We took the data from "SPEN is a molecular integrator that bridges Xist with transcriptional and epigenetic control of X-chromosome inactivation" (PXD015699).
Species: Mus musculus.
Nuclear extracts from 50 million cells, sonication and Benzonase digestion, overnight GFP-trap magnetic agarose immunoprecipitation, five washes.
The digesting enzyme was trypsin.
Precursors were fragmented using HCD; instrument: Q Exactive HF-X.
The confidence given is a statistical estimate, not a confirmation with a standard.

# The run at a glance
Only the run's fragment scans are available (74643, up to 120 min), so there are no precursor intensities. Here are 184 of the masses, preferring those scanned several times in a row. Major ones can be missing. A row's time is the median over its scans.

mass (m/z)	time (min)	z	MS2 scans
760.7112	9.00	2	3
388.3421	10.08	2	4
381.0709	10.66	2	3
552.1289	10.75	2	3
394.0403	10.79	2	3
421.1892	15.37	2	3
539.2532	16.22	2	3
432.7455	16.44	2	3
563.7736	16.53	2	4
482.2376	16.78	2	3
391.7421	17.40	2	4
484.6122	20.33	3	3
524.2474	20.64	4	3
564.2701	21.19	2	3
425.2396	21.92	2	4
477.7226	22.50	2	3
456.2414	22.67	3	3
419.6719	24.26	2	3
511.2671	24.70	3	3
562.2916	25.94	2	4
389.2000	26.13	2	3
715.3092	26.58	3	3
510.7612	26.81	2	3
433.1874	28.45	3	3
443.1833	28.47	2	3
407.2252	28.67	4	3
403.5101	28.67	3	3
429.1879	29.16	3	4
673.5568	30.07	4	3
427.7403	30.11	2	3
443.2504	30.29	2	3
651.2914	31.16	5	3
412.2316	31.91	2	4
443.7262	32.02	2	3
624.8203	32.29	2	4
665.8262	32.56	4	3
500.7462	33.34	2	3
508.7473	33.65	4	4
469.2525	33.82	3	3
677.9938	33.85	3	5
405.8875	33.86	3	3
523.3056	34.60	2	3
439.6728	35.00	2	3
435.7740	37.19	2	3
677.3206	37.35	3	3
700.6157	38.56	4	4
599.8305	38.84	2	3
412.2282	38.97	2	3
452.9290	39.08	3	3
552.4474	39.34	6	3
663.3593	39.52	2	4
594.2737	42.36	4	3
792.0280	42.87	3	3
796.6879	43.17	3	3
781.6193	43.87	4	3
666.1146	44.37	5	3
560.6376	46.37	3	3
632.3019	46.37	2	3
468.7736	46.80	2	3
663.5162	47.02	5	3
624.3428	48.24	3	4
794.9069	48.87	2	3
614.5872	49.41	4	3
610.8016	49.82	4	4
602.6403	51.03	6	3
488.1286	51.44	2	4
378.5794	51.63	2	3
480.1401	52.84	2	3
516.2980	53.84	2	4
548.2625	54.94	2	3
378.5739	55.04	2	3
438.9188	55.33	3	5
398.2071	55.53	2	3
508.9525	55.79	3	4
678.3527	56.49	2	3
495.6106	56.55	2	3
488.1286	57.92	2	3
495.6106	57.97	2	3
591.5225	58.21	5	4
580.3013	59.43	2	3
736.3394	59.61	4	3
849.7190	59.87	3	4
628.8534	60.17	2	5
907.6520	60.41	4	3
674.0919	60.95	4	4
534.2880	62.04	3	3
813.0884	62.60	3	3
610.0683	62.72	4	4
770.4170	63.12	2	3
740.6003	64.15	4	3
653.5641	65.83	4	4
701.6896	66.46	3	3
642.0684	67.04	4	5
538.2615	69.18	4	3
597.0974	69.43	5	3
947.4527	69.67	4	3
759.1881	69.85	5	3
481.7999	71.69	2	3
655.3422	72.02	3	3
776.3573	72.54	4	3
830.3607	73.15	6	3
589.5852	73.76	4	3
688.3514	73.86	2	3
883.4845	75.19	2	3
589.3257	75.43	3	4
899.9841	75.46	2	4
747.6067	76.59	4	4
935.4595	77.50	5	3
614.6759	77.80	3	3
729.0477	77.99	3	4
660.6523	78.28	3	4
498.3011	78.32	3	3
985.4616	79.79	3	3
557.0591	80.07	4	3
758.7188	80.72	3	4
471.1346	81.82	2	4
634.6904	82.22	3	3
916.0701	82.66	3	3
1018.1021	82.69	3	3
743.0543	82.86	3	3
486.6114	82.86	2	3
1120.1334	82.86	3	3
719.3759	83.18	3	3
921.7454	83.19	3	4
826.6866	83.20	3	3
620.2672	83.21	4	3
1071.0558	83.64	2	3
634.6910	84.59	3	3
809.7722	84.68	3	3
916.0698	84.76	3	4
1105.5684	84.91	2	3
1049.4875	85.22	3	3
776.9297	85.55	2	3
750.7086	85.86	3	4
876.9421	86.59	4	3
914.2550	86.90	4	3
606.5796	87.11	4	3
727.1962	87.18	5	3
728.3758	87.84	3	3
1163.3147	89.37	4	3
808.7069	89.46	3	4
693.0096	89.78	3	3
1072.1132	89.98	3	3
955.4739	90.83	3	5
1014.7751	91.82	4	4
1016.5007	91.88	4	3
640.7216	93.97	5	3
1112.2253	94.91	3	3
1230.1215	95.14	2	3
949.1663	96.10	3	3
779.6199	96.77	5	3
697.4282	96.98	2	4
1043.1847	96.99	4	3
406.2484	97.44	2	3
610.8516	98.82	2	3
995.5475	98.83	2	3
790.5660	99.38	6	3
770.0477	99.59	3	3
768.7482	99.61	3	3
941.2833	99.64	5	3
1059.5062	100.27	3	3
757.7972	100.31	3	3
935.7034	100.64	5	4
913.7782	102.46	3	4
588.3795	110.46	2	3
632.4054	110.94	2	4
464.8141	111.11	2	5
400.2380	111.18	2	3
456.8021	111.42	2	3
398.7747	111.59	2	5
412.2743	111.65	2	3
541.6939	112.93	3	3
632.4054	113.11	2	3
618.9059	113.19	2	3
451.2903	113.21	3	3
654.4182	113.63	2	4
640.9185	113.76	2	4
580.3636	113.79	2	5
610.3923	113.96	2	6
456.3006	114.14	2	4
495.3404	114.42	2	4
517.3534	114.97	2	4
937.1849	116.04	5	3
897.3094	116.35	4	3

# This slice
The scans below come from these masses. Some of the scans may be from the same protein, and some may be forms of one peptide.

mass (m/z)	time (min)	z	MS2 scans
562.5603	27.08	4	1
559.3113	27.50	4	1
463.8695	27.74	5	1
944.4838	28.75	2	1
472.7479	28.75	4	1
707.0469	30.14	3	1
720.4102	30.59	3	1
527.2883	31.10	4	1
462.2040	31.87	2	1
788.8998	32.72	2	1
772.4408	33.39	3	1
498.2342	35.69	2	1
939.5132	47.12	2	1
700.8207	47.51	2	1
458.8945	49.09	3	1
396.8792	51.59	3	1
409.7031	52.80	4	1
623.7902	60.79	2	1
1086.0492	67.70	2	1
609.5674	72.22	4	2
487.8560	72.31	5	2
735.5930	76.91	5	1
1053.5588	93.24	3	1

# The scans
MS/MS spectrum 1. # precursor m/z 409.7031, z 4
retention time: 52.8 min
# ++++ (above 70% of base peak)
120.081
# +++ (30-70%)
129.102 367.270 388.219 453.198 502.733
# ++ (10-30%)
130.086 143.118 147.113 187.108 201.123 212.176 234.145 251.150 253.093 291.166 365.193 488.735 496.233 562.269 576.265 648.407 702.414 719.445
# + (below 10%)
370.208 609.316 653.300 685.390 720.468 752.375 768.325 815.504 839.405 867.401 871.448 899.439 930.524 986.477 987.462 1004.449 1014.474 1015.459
Likeliest peptide: HDFSFDRVFPPGSK
Posterior probability: 0.99
Protein: Kinesin-like protein KIFC1 (Kifc1, Q9QWT9)
Labelled peaks:
- 120.081: Imm-F
- 129.102: y1-H2O
- 130.086: y1-NH3
- 147.113: y1
- 234.145: y2
- 253.093: b2
- 291.166: y3
- 370.208: y4-H2O
- 388.219: y4
- 453.198: b7++
- 502.733: b8++
- 576.265: b9++
- 1004.449: b8

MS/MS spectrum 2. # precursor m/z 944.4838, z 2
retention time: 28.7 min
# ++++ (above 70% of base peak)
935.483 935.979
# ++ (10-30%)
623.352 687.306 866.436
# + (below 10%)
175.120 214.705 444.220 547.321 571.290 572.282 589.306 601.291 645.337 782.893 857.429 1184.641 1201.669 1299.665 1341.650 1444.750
Likeliest peptide: SRAEQDQQRLETLSAR
Posterior probability: 0.90
Protein: Kinesin-like protein KIFC1 (Kifc1, Q9QWT9)
Labelled peaks:
- 175.120: y1
- 444.220: b4
- 547.321: y5
- 572.282: b5
- 687.306: b6
- 857.429: b15++
- 935.483: prec-H2O++
- 935.979: prec-NH3++
- 1184.641: y10-NH3
- 1201.669: y10
- 1299.665: y11-NH3
- 1341.650: b11
- 1444.750: y12

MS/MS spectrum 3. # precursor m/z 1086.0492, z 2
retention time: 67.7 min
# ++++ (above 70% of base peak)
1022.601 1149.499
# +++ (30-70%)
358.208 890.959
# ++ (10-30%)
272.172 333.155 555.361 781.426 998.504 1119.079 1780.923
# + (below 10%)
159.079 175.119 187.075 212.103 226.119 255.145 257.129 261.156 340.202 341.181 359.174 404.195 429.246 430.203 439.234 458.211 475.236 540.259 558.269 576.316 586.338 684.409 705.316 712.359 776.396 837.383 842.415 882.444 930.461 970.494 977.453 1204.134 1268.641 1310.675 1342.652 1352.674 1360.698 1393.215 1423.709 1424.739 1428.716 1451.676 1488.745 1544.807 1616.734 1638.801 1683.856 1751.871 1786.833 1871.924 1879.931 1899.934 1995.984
Likeliest peptide: TFTMEGGPRGDPQLEGLIPR
Posterior probability: 0.90
Protein: Kinesin-like protein KIFC1 (Kifc1, Q9QWT9)
Labelled peaks:
- 175.119: y1
- 212.103: int. GGP
- 226.119: int. PQ
- 255.145: y2-NH3
- 272.172: y2
- 555.361: y5
- 684.409: y6
- 781.426: y15++
- 837.383: b16++
- 977.453: b9
- 1022.601: y9
- 1149.499: b11
- 1544.807: y15-NH3
- 1616.734: b15
- 1786.833: b17
- 1871.924: a18
- 1899.934: b18

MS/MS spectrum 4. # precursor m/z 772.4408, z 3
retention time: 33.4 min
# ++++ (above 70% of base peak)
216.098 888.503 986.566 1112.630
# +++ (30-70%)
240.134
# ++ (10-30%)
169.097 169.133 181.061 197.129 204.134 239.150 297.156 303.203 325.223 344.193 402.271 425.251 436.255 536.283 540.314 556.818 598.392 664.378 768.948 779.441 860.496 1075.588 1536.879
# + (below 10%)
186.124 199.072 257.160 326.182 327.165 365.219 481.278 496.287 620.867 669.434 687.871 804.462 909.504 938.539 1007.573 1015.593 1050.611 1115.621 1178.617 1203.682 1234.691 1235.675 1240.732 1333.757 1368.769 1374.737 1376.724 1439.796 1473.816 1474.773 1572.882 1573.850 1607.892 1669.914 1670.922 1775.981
Likeliest peptide: SQKPVPAAPAQKPGTSTAPVVVGK
Posterior probability: 0.99
Protein: Kinesin-like protein KIFC1 (Kifc1, Q9QWT9)
Labelled peaks:
- 169.097: int. PA
- 169.133: int. PV-CO
- 186.124: y2-H2O
- 197.129: int. PV
- 199.072: b2-NH3
- 204.134: y2
- 216.098: b2
- 240.134: int. PAA
- 257.160: int. QK
- 297.156: int. PAQ
- 303.203: y3
- 325.223: int. KPV
- 326.182: b3-H2O
- 327.165: b3-NH3
- 344.193: b3
- 365.219: int. PVPA
- 402.271: y4
- 425.251: int. PAQK
- 436.255: int. PVPAA
- 536.283: int. PAAPAQ
- 540.314: b5
- 556.818: y12++
- 598.392: y6
- 620.867: y13++
- 669.434: y7
- 768.948: y16++
- 779.441: b8
- 804.462: y17++
- 888.503: y19++
- 986.566: y21++
- 1050.611: y22++
- 1075.588: b11
- 1112.630: y12
- 1203.682: b12
- 1240.732: y13
- 1536.879: y16

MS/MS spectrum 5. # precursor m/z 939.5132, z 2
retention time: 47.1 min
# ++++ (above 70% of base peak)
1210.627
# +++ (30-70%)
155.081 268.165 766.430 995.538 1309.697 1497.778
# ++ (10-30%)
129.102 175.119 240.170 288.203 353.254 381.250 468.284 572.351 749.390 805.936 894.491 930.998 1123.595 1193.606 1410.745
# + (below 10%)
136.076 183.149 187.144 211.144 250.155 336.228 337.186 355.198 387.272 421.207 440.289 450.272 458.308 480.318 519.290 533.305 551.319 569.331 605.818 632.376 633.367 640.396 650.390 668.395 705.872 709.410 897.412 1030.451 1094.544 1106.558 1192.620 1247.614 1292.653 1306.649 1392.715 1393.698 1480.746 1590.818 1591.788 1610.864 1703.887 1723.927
Likeliest peptide: GPLLSTVSQTQGHNAVLR
Posterior probability: 0.99
Protein: a variant or close relative of Kinesin-like protein KIFC1 (Kifc1, Q9QWT9)
Labelled peaks:
- 155.081: b2
- 175.119: y1
- 183.149: int. PL-CO
- 211.144: int. PL
- 240.170: a3
- 250.155: b3-H2O
- 268.165: b3
- 288.203: y2
- 353.254: a4
- 381.250: b4
- 387.272: y3
- 440.289: a5
- 450.272: b5-H2O
- 458.308: y4
- 468.284: b5
- 551.319: b6-H2O
- 569.331: b6
- 572.351: y5
- 605.818: y11++
- 650.390: b7-H2O
- 668.395: b7
- 705.872: y13++
- 709.410: y6
- 749.390: y14++
- 766.430: y7
- 805.936: y15++
- 894.491: y8
- 930.998: prec-NH3++
- 995.538: y9
- 1123.595: y10
- 1192.620: y11-H2O
- 1193.606: y11-NH3
- 1210.627: y11
- 1309.697: y12
- 1410.745: y13
- 1480.746: y14-NH3
- 1497.778: y14
- 1590.818: b16
- 1610.864: y15

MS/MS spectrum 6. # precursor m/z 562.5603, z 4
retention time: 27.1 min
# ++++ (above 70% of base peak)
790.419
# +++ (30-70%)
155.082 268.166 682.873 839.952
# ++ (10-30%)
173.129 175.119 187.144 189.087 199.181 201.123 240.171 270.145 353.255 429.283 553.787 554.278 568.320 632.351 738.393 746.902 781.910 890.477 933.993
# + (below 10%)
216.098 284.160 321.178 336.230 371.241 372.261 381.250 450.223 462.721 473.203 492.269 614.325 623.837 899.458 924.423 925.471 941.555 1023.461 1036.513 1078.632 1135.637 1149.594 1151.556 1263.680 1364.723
Likeliest peptide: GPLLSTVSQTQGHNAAQKGPKK
Posterior probability: 0.99
Protein: a variant or close relative of Kinesin-like protein KIFC1 (Kifc1, Q9QWT9)
Labelled peaks:
- 155.082: b2
- 173.129: int. LS-CO
- 189.087: int. ST
- 201.123: int. LS
- 216.098: int. SQ
- 240.171: a3
- 268.166: b3
- 353.255: a4
- 372.261: y3
- 381.250: b4
- 429.283: y4
- 568.320: y11++
- 623.837: y12-NH3++
- 632.351: y12++
- 682.873: y13++
- 738.393: y14-NH3++
- 746.902: y14++
- 790.419: y15++
- 839.952: y16++
- 890.477: y17++
- 933.993: y18++
- 941.555: y9
- 1135.637: y11

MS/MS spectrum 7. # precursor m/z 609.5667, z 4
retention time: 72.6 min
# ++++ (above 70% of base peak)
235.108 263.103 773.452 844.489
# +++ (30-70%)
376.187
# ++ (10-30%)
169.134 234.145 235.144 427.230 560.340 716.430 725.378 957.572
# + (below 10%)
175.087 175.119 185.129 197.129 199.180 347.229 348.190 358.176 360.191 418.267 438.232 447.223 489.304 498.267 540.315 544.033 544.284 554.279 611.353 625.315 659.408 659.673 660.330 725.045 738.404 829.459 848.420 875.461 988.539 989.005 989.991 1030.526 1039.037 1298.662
Likeliest peptide: YVPVSCEKEVEALLHLAHQNR
Posterior probability: 0.90
Protein: Kinesin-like protein KIFC1 (Kifc1, Q9QWT9)
Labelled peaks:
- 175.119: y1
- 235.144: a2
- 360.191: b3
- 438.232: y7++
- 544.033: y19++++
- 544.284: y19++++ isotope
- 554.279: y4
- 625.315: y5
- 659.673: y17+++
- 725.045: y19+++
- 725.378: y19+++ isotope
- 738.404: y6
- 829.459: y14++
- 875.461: y7
- 988.539: y8
- 989.005: y17++
Another precursor seems to contribute: DFLAGGVAAAISK (2+, m/z 610.34): y2 234.145, b2 263.103, y3 347.229, b3 376.187, y4 418.267, b4 447.223, y5 489.304, y6 560.340, y7 659.408, y8 716.430, y9 773.452, y10 844.489, y11 957.572

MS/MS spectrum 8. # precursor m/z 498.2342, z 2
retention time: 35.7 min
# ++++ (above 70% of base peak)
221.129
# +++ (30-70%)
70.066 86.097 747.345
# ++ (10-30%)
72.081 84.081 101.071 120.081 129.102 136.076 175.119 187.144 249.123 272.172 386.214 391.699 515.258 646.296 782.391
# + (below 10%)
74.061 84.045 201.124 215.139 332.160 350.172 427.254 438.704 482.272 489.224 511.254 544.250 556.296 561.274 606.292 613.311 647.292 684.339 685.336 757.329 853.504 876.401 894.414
Likeliest peptide: TFTMEGGPR
Posterior probability: 0.99
Protein: Kinesin-like protein KIFC1 (Kifc1, Q9QWT9)
Labelled peaks:
- 70.066: Imm-P
- 74.061: a1
- 84.045: Imm-E-H2O
- 120.081: Imm-F
- 175.119: y1
- 221.129: a2
- 249.123: b2
- 272.172: y2
- 332.160: b3-H2O
- 350.172: b3
- 386.214: y4
- 438.704: y8-H2O++
- 489.224: prec-H2O++
- 515.258: y5
- 646.296: y6
- 747.345: y7
- 876.401: y8-H2O
- 894.414: y8

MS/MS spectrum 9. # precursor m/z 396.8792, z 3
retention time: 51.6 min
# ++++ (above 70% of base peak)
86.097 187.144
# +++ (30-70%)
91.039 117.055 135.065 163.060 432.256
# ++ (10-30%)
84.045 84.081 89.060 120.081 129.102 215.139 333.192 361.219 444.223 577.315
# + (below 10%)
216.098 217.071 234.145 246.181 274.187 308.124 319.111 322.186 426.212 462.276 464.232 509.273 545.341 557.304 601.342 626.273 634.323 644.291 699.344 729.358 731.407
Likeliest peptide: NTLEGELASVR
Posterior probability: 0.99
Protein: Kinesin-like protein KIFC1 (Kifc1, Q9QWT9)
Labelled peaks:
- 84.045: Imm-E-H2O
- 86.097: Imm-L/I
- 216.098: b2
- 274.187: y2
- 361.219: y3
- 432.256: y4
- 545.341: y5
- 626.273: b6-H2O
- 644.291: b6
- 731.407: y7

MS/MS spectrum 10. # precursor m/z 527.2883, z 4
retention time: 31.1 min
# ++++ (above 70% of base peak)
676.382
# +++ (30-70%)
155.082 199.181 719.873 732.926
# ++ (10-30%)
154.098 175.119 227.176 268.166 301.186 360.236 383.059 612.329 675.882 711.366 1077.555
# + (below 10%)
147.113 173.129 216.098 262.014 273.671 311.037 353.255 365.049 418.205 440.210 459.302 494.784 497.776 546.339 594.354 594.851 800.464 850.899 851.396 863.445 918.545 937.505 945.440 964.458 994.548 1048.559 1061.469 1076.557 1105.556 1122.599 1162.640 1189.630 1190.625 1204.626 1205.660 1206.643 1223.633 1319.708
Likeliest peptide: GPLLSTVSQTQGHTAAQKGPK
Posterior probability: 0.99
Protein: Kinesin-like protein KIFC1 (Kifc1, Q9QWT9)
Labelled peaks:
- 147.113: y1
- 155.082: b2
- 268.166: b3
- 301.186: y3
- 497.776: y10++
- 612.329: y12++
- 711.366: y14-NH3++
- 719.873: y14++
- 800.464: y8
- 863.445: y17++
- 994.548: y10
- 1122.599: y11
- 1223.633: y12

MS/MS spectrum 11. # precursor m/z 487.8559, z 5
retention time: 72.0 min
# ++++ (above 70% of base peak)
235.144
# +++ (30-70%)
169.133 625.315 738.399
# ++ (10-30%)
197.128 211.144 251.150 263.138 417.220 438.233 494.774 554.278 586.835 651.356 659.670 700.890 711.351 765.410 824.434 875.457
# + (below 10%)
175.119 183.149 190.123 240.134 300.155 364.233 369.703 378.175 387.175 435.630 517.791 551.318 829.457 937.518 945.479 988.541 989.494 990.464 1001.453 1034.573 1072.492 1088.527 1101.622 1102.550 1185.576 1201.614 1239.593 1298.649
Same neutral mass as scan 7, in a different charge state. The peaks in common include scan 7's y4, y5, y6, y7, y7++, y8, y14++ and y17+++.
Likeliest peptide: YVPVSCEKEVEALLHLAHQNR
Posterior probability: 0.99
Protein: Kinesin-like protein KIFC1 (Kifc1, Q9QWT9)
Labelled peaks:
- 169.133: int. VP-CO
- 175.119: y1
- 197.128: int. VP
- 235.144: a2
- 251.150: int. LH
- 263.138: b2
- 300.155: int. VEA
- 364.233: int. LLH
- 369.703: y6++
- 417.220: y3
- 438.233: y7++
- 494.774: y8++
- 551.318: y9++
- 554.278: y4
- 586.835: y10++
- 625.315: y5
- 651.356: y11++
- 659.670: y17+++
- 700.890: y12++
- 738.399: y6
- 765.410: y13++
- 829.457: y14++
- 875.457: y7
- 945.479: y16++
- 988.541: y8
- 1101.622: y9

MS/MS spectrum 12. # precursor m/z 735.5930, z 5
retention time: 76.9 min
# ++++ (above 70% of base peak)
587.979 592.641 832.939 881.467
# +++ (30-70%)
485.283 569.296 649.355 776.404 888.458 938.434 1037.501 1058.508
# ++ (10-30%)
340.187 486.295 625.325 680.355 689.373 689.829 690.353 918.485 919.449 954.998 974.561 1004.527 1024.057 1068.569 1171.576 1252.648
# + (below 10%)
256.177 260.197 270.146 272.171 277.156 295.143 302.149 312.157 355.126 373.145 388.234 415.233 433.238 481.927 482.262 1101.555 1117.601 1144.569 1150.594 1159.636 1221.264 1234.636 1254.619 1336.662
Likeliest peptide: VRPVLEGESTPSPGFLVFPPGPAGPSDRPTGLSLSR
Posterior probability: 0.60
Protein: a variant or close relative of Kinesin-like protein KIFC1 (Kifc1, Q9QWT9), if the peptide is right
Labelled peaks:
- 256.177: b2
- 302.149: int. PGF
- 415.233: int. PGFL
- 587.979: y18+++
- 832.939: y17++
- 881.467: y18++
- 954.998: y19++
- 1004.527: y20++
- 1068.569: b10
- 1234.636: b12-H2O
- 1252.648: b12

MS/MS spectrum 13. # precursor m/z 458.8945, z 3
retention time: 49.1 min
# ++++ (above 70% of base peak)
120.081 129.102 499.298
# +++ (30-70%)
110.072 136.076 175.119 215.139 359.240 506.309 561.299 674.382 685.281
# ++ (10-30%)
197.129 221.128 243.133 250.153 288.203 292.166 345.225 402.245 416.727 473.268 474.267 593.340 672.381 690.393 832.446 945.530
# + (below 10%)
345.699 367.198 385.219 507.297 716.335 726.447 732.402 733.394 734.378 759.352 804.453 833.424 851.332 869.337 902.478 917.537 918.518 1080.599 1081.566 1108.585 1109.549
Likeliest peptide: KYDYDPSFAIR
Posterior probability: 0.99
Protein: 5'-nucleotidase domain containing 2 (Nt5dc2, A0A2I3BR81)
Labelled peaks:
- 120.081: Imm-F
- 136.076: Imm-Y
- 175.119: y1
- 288.203: y2
- 292.166: b2
- 345.699: y6++
- 359.240: y3
- 506.309: y4
- 593.340: y5
- 672.381: y6-H2O
- 685.281: b5
- 690.393: y6
Another precursor seems to contribute: HYRLYVIYKVPQVR (4+, m/z 459.27): y3 402.245, y4 499.298, b6 832.446, b7 945.530

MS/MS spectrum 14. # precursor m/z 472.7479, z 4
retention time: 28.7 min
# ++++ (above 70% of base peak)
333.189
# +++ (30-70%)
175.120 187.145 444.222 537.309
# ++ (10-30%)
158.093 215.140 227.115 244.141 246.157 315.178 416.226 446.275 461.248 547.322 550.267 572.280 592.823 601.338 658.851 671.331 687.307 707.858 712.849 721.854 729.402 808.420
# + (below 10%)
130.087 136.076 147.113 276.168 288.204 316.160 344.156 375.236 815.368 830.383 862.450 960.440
Same neutral mass as scan 2, in a different charge state and at about the same time. Recurring here: scan 2's b4, b5, b6, y1 and y5.
Likeliest peptide: SRAEQDQQRLETLSAR
Posterior probability: 0.99
Protein: Kinesin-like protein KIFC1 (Kifc1, Q9QWT9)
Labelled peaks:
- 158.093: b3++
- 175.120: y1
- 187.145: int. TL-CO
- 215.140: int. TL
- 227.115: b2-NH3
- 244.141: b2
- 246.157: y2
- 315.178: b3
- 316.160: y3-NH3
- 333.189: y3
- 344.156: b6++
- 416.226: a4
- 444.222: b4
- 446.275: y4
- 537.309: y9++
- 547.322: y5
- 550.267: b9++
- 572.280: b5
- 592.823: y10-NH3++
- 601.338: y10++
- 658.851: y11++
- 671.331: b11++
- 687.307: b6
- 712.849: b12-H2O++
- 721.854: b12++
- 815.368: b7

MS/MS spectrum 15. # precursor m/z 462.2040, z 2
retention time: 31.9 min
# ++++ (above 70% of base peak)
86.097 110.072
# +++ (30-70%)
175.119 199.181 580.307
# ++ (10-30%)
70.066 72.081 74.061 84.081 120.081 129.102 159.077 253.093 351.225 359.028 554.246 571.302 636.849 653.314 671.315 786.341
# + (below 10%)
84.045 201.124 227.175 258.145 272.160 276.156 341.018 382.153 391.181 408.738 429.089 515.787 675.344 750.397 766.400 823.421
Likeliest peptide: HDFSFDR
Posterior probability: 0.85
Protein: Kinesin-like protein KIFC1 (Kifc1, Q9QWT9)
Labelled peaks:
- 110.072: Imm-H
- 120.081: Imm-F
- 175.119: y1
- 253.093: b2
- 382.153: b3-H2O
- 653.314: y5-H2O
- 671.315: y5
- 786.341: y6

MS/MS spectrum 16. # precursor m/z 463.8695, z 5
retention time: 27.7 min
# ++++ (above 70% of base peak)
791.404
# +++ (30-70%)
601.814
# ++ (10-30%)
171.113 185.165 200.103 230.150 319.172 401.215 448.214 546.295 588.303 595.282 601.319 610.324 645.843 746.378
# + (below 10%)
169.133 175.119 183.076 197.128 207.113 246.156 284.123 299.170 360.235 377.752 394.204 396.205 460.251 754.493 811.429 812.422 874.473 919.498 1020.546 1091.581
Likeliest peptide: SQKPAPAAPAKPGTSTAPVVVGKR
Posterior probability: 0.60
Protein: a variant or close relative of Kinesin-like protein KIFC1 (Kifc1, Q9QWT9), if the peptide is right
Labelled peaks:
- 175.119: y1
- 360.235: y3
- 377.752: y7++
- 460.251: b10++
- 754.493: y7
- 919.498: b10

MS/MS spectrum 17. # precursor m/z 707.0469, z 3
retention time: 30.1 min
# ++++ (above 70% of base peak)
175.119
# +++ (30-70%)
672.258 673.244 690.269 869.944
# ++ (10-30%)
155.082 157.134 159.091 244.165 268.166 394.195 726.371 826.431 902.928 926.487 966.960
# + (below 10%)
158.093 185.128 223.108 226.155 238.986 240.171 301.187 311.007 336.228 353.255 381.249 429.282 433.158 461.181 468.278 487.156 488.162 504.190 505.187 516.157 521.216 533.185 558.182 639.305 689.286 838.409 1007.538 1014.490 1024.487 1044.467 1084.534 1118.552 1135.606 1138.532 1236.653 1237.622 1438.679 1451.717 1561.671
Relative to scan 6, the neutral mass is about 128.09 Da lighter. The peaks in common include that scan's b2, b3 and b4. Moved by the same mass, divided by the ion's charge: scan 6's y3 to 244.165 (y2 here), y4 to 301.187 (y3 here), y11 to 1007.538 (y10 here), y15++ to 726.371 (y14++ here), y17++ to 826.431 (y16++ here).
Likeliest peptide: GPLLSTVSQTQGHNAAQKGPK
Posterior probability: 0.99
Protein: a variant or close relative of Kinesin-like protein KIFC1 (Kifc1, Q9QWT9)
Labelled peaks:
- 155.082: b2
- 226.155: y2-H2O
- 240.171: a3
- 244.165: y2
- 268.166: b3
- 301.187: y3
- 353.255: a4
- 381.249: b4
- 429.282: y4
- 468.278: b5
- 726.371: y14++
- 826.431: y16++
- 869.944: y17++
- 926.487: y18++
- 1007.538: y10
- 1135.606: y11
- 1236.653: y12

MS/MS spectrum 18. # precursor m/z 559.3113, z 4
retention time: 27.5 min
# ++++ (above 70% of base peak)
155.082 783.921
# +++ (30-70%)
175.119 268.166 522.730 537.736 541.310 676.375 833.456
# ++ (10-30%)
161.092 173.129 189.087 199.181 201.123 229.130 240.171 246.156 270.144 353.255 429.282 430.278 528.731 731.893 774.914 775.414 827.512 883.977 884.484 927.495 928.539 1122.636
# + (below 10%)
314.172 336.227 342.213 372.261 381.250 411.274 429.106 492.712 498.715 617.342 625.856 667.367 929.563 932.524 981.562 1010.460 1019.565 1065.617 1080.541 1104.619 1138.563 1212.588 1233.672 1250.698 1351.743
Relative to scan 10, this peptide measures about 128.09 Da heavier. Shared peaks include that scan's b2 and b3. Moved by the same mass, divided by the ion's charge: scan 10's y3 to 429.282 (y4 here), y10 to 1122.636 (y11 here), y11 to 1250.698 (y12 here), y12 to 1351.743 (y13 here), y12++ to 676.375 (y13++ here).
Likeliest peptide: GPLLSTVSQTQGHTAAQKGPKK
Posterior probability: 0.99
Protein: Kinesin-like protein KIFC1 (Kifc1, Q9QWT9)
Labelled peaks:
- 155.082: b2
- 161.092: int. ST-CO
- 173.129: int. LS-CO
- 189.087: int. ST
- 201.123: int. LS
- 240.171: a3
- 268.166: b3
- 353.255: a4
- 372.261: y3
- 381.250: b4
- 411.274: y4-H2O
- 429.282: y4
- 617.342: y12-NH3++
- 625.856: y12++
- 667.367: y13-H2O++
- 676.375: y13++
- 731.893: y14-NH3++
- 774.914: y15-H2O++
- 775.414: y15-H2O++ isotope
- 783.921: y15++
- 827.512: y8
- 833.456: y16++
- 883.977: y17++
- 884.484: y17++ isotope
- 927.495: y18++
- 1065.617: y10
- 1104.619: y11-H2O
- 1122.636: y11
- 1233.672: y12-NH3
- 1250.698: y12
- 1351.743: y13

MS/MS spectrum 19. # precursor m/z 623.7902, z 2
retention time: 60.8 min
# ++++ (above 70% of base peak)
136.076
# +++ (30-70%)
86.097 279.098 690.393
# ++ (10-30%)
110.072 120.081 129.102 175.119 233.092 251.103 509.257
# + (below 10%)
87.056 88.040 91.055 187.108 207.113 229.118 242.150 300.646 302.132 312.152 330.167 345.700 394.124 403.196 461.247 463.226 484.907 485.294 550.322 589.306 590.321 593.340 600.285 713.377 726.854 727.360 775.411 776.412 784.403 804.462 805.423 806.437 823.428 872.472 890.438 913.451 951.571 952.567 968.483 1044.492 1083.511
Against scan 13, the neutral mass is about 128.10 Da lighter. Shared peaks include that scan's y1, y5, y6 and y6++.
Likeliest peptide: YDYDPSFAIR
Posterior probability: 0.99
Protein: 5'-nucleotidase domain containing 2 (Nt5dc2, A0A2I3BR81)
Labelled peaks:
- 86.097: Imm-L/I
- 88.040: Imm-D
- 120.081: Imm-F
- 136.076: Imm-Y
- 175.119: y1
- 251.103: a2
- 279.098: b2
- 345.700: y6++
- 394.124: int. DYD
- 403.196: int. PSFA
- 593.340: y5
- 690.393: y6
- 805.423: y7
- 968.483: y8
- 1083.511: y9
Another precursor seems to contribute: NGVQAMVEFDSVQSAQR (3+, m/z 622.63): y4 461.247, y5 589.306, y7 775.411, y8 890.438

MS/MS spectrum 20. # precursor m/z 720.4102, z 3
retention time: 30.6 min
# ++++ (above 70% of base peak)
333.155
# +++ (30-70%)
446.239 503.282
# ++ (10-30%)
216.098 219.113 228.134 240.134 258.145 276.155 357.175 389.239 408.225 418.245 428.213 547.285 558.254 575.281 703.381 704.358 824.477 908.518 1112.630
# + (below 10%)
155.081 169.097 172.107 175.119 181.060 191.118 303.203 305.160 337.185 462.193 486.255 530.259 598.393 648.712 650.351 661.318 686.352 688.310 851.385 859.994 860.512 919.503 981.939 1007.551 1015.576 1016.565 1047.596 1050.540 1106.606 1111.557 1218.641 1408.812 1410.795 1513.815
Likeliest peptide: SQKPAPAAPAKPGTSTAPVVVGK
Posterior probability: 0.90
Protein: a variant or close relative of Kinesin-like protein KIFC1 (Kifc1, Q9QWT9)
Labelled peaks:
- 216.098: b2
- 303.203: y3
- 598.393: y6
- 648.712: y21+++
- 824.477: y18++
- 859.994: y19++
- 908.518: y20++
- 919.503: b10
- 1015.576: y11
- 1047.596: b11
- 1112.630: y12
- 1408.812: y15

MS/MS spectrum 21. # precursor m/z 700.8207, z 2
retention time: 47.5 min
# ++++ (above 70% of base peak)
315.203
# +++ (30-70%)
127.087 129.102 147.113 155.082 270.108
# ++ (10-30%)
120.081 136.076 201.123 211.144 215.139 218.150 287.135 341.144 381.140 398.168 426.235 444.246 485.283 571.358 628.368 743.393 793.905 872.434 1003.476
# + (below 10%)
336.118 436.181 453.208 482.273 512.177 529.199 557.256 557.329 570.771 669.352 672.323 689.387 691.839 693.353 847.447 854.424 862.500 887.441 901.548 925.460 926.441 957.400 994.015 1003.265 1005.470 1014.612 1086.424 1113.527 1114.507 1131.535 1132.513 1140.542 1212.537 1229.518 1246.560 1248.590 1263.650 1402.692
Likeliest peptide: GPDQMEDALEPAK
Posterior probability: 0.99
Protein: Kinesin-like protein KIFC1 (Kifc1, Q9QWT9)
Labelled peaks:
- 127.087: a2
- 129.102: y1-H2O
- 147.113: y1
- 155.082: b2
- 201.123: y2-NH3
- 218.150: y2
- 270.108: b3
- 315.203: y3
- 341.144: int. PDQ
- 381.140: b4-NH3
- 398.168: b4
- 426.235: y4-H2O
- 444.246: y4
- 512.177: b5-NH3
- 557.329: y5
- 628.368: y6
- 743.393: y7
- 854.424: y8-H2O
- 872.434: y8
- 957.400: b9
- 1003.476: y9
- 1113.527: y10-H2O
- 1114.507: y10-NH3
- 1131.535: y10
- 1246.560: y11

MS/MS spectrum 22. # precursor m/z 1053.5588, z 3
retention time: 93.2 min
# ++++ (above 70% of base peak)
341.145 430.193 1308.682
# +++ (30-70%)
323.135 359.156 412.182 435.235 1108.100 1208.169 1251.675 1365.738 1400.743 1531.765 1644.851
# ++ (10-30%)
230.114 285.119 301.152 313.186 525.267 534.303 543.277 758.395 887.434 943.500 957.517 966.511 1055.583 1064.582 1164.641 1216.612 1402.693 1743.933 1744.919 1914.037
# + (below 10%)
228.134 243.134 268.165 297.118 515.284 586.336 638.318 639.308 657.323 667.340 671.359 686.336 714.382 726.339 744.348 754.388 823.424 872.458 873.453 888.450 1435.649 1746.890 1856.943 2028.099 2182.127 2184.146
Likeliest peptide: ETQAINSSLSTLGLVIMALSNKESHVPYR
Posterior probability: 0.99
Protein: Kinesin-like protein KIFC1 (Kifc1, Q9QWT9)
Labelled peaks:
- 228.134: int. IN
- 230.114: int. TQ
- 301.152: int. TQA
- 313.186: int. QAI
- 341.145: b3-H2O
- 359.156: b3
- 412.182: b4-H2O
- 430.193: b4
- 435.235: y3
- 515.284: a5
- 525.267: b5-H2O
- 534.303: y4
- 543.277: b5
- 639.308: b6-H2O
- 657.323: b6
- 671.359: y5
- 726.339: b7-H2O
- 744.348: b7
- 758.395: y6
- 872.458: y15++
- 887.434: y7
- 957.517: y17++
- 1055.583: y19-H2O++
- 1064.582: y19++
- 1108.100: y20++
- 1164.641: y21++
- 1208.169: y22++
- 1216.612: y10
- 1251.675: y23++
- 1308.682: y24++
- 1400.743: y12
- 1531.765: y13
- 1644.851: y14
- 1743.933: y15
- 1914.037: y17

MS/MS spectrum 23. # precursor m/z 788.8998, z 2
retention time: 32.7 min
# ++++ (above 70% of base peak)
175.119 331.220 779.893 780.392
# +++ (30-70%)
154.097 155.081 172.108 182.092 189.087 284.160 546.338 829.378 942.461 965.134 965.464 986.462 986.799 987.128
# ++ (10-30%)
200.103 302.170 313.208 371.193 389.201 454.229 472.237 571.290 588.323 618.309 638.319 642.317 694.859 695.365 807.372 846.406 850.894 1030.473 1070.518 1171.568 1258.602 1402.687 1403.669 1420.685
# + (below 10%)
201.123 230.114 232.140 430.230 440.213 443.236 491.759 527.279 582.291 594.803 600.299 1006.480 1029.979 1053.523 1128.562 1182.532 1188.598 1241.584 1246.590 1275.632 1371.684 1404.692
Likeliest peptide: STLSTQLEEQERR
Posterior probability: 0.99
Protein: Kinesin-like protein KIFC1 (Kifc1, Q9QWT9)
Labelled peaks:
- 175.119: y1
- 189.087: b2
- 201.123: int. LS
- 230.114: int. TQ
- 284.160: b3-H2O
- 302.170: b3
- 313.208: y2-H2O
- 331.220: y2
- 371.193: b4-H2O
- 389.201: b4
- 430.230: int. LSTQ
- 443.236: y3-NH3
- 472.237: b5-H2O
- 571.290: y4-NH3
- 588.323: y4
- 594.803: y9++
- 600.299: b6-H2O
- 618.309: b6
- 638.319: y10++
- 694.859: y11++
- 695.365: y11++ isotope
- 779.893: prec-H2O++
- 780.392: prec-NH3++
- 829.378: y6-NH3
- 846.406: y6
- 942.461: y7-NH3
- 1070.518: y8-NH3
- 1171.568: y9-NH3
- 1188.598: y9
- 1246.590: b11
- 1258.602: y10-NH3
- 1275.632: y10
- 1371.684: y11-NH3
- 1402.687: b12

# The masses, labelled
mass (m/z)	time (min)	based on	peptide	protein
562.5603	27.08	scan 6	GPLLSTVSQTQGHNAAQKGPKK	a variant or close relative of Kifc1
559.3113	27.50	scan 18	GPLLSTVSQTQGHTAAQKGPKK	Kifc1
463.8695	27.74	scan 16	SQKPAPAAPAKPGTSTAPVVVGKR (uncertain)	a variant or close relative of Kifc1, if the peptide is right
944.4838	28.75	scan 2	SRAEQDQQRLETLSAR	Kifc1
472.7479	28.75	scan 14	SRAEQDQQRLETLSAR	Kifc1
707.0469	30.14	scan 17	GPLLSTVSQTQGHNAAQKGPK	a variant or close relative of Kifc1
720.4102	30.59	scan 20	SQKPAPAAPAKPGTSTAPVVVGK	a variant or close relative of Kifc1
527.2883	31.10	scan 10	GPLLSTVSQTQGHTAAQKGPK	Kifc1
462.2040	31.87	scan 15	HDFSFDR	Kifc1
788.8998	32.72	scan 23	STLSTQLEEQERR	Kifc1
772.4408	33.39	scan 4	SQKPVPAAPAQKPGTSTAPVVVGK	Kifc1
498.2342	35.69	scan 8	TFTMEGGPR	Kifc1
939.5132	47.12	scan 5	GPLLSTVSQTQGHNAVLR	a variant or close relative of Kifc1
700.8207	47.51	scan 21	GPDQMEDALEPAK	Kifc1
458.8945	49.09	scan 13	KYDYDPSFAIR	Nt5dc2
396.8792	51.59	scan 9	NTLEGELASVR	Kifc1
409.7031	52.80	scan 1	HDFSFDRVFPPGSK	Kifc1
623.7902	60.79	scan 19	YDYDPSFAIR	Nt5dc2
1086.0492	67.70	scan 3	TFTMEGGPRGDPQLEGLIPR	Kifc1
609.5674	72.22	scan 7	YVPVSCEKEVEALLHLAHQNR	Kifc1
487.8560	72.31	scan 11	YVPVSCEKEVEALLHLAHQNR	Kifc1
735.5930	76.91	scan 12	VRPVLEGESTPSPGFLVFPPGPAGPSDRPTGLSLSR (uncertain)	a variant or close relative of Kifc1, if the peptide is right
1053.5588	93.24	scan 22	ETQAINSSLSTLGLVIMALSNKESHVPYR	Kifc1

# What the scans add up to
- Scans 1, 2, 3, 4, 5, 6, 7, 8, 9, 10, 11, 14, 15, 17, 18, 20, 21, 22 and 23: 17 peptides of Kinesin-like protein KIFC1 (Kifc1, Q9QWT9) or of its close relatives. Scans 12 and 16 may belong here too.
- Scans 13 and 19: 2 peptides of 5'-nucleotidase domain containing 2 (Nt5dc2, A0A2I3BR81). These scans cover residues 142-152 of its 553 residues.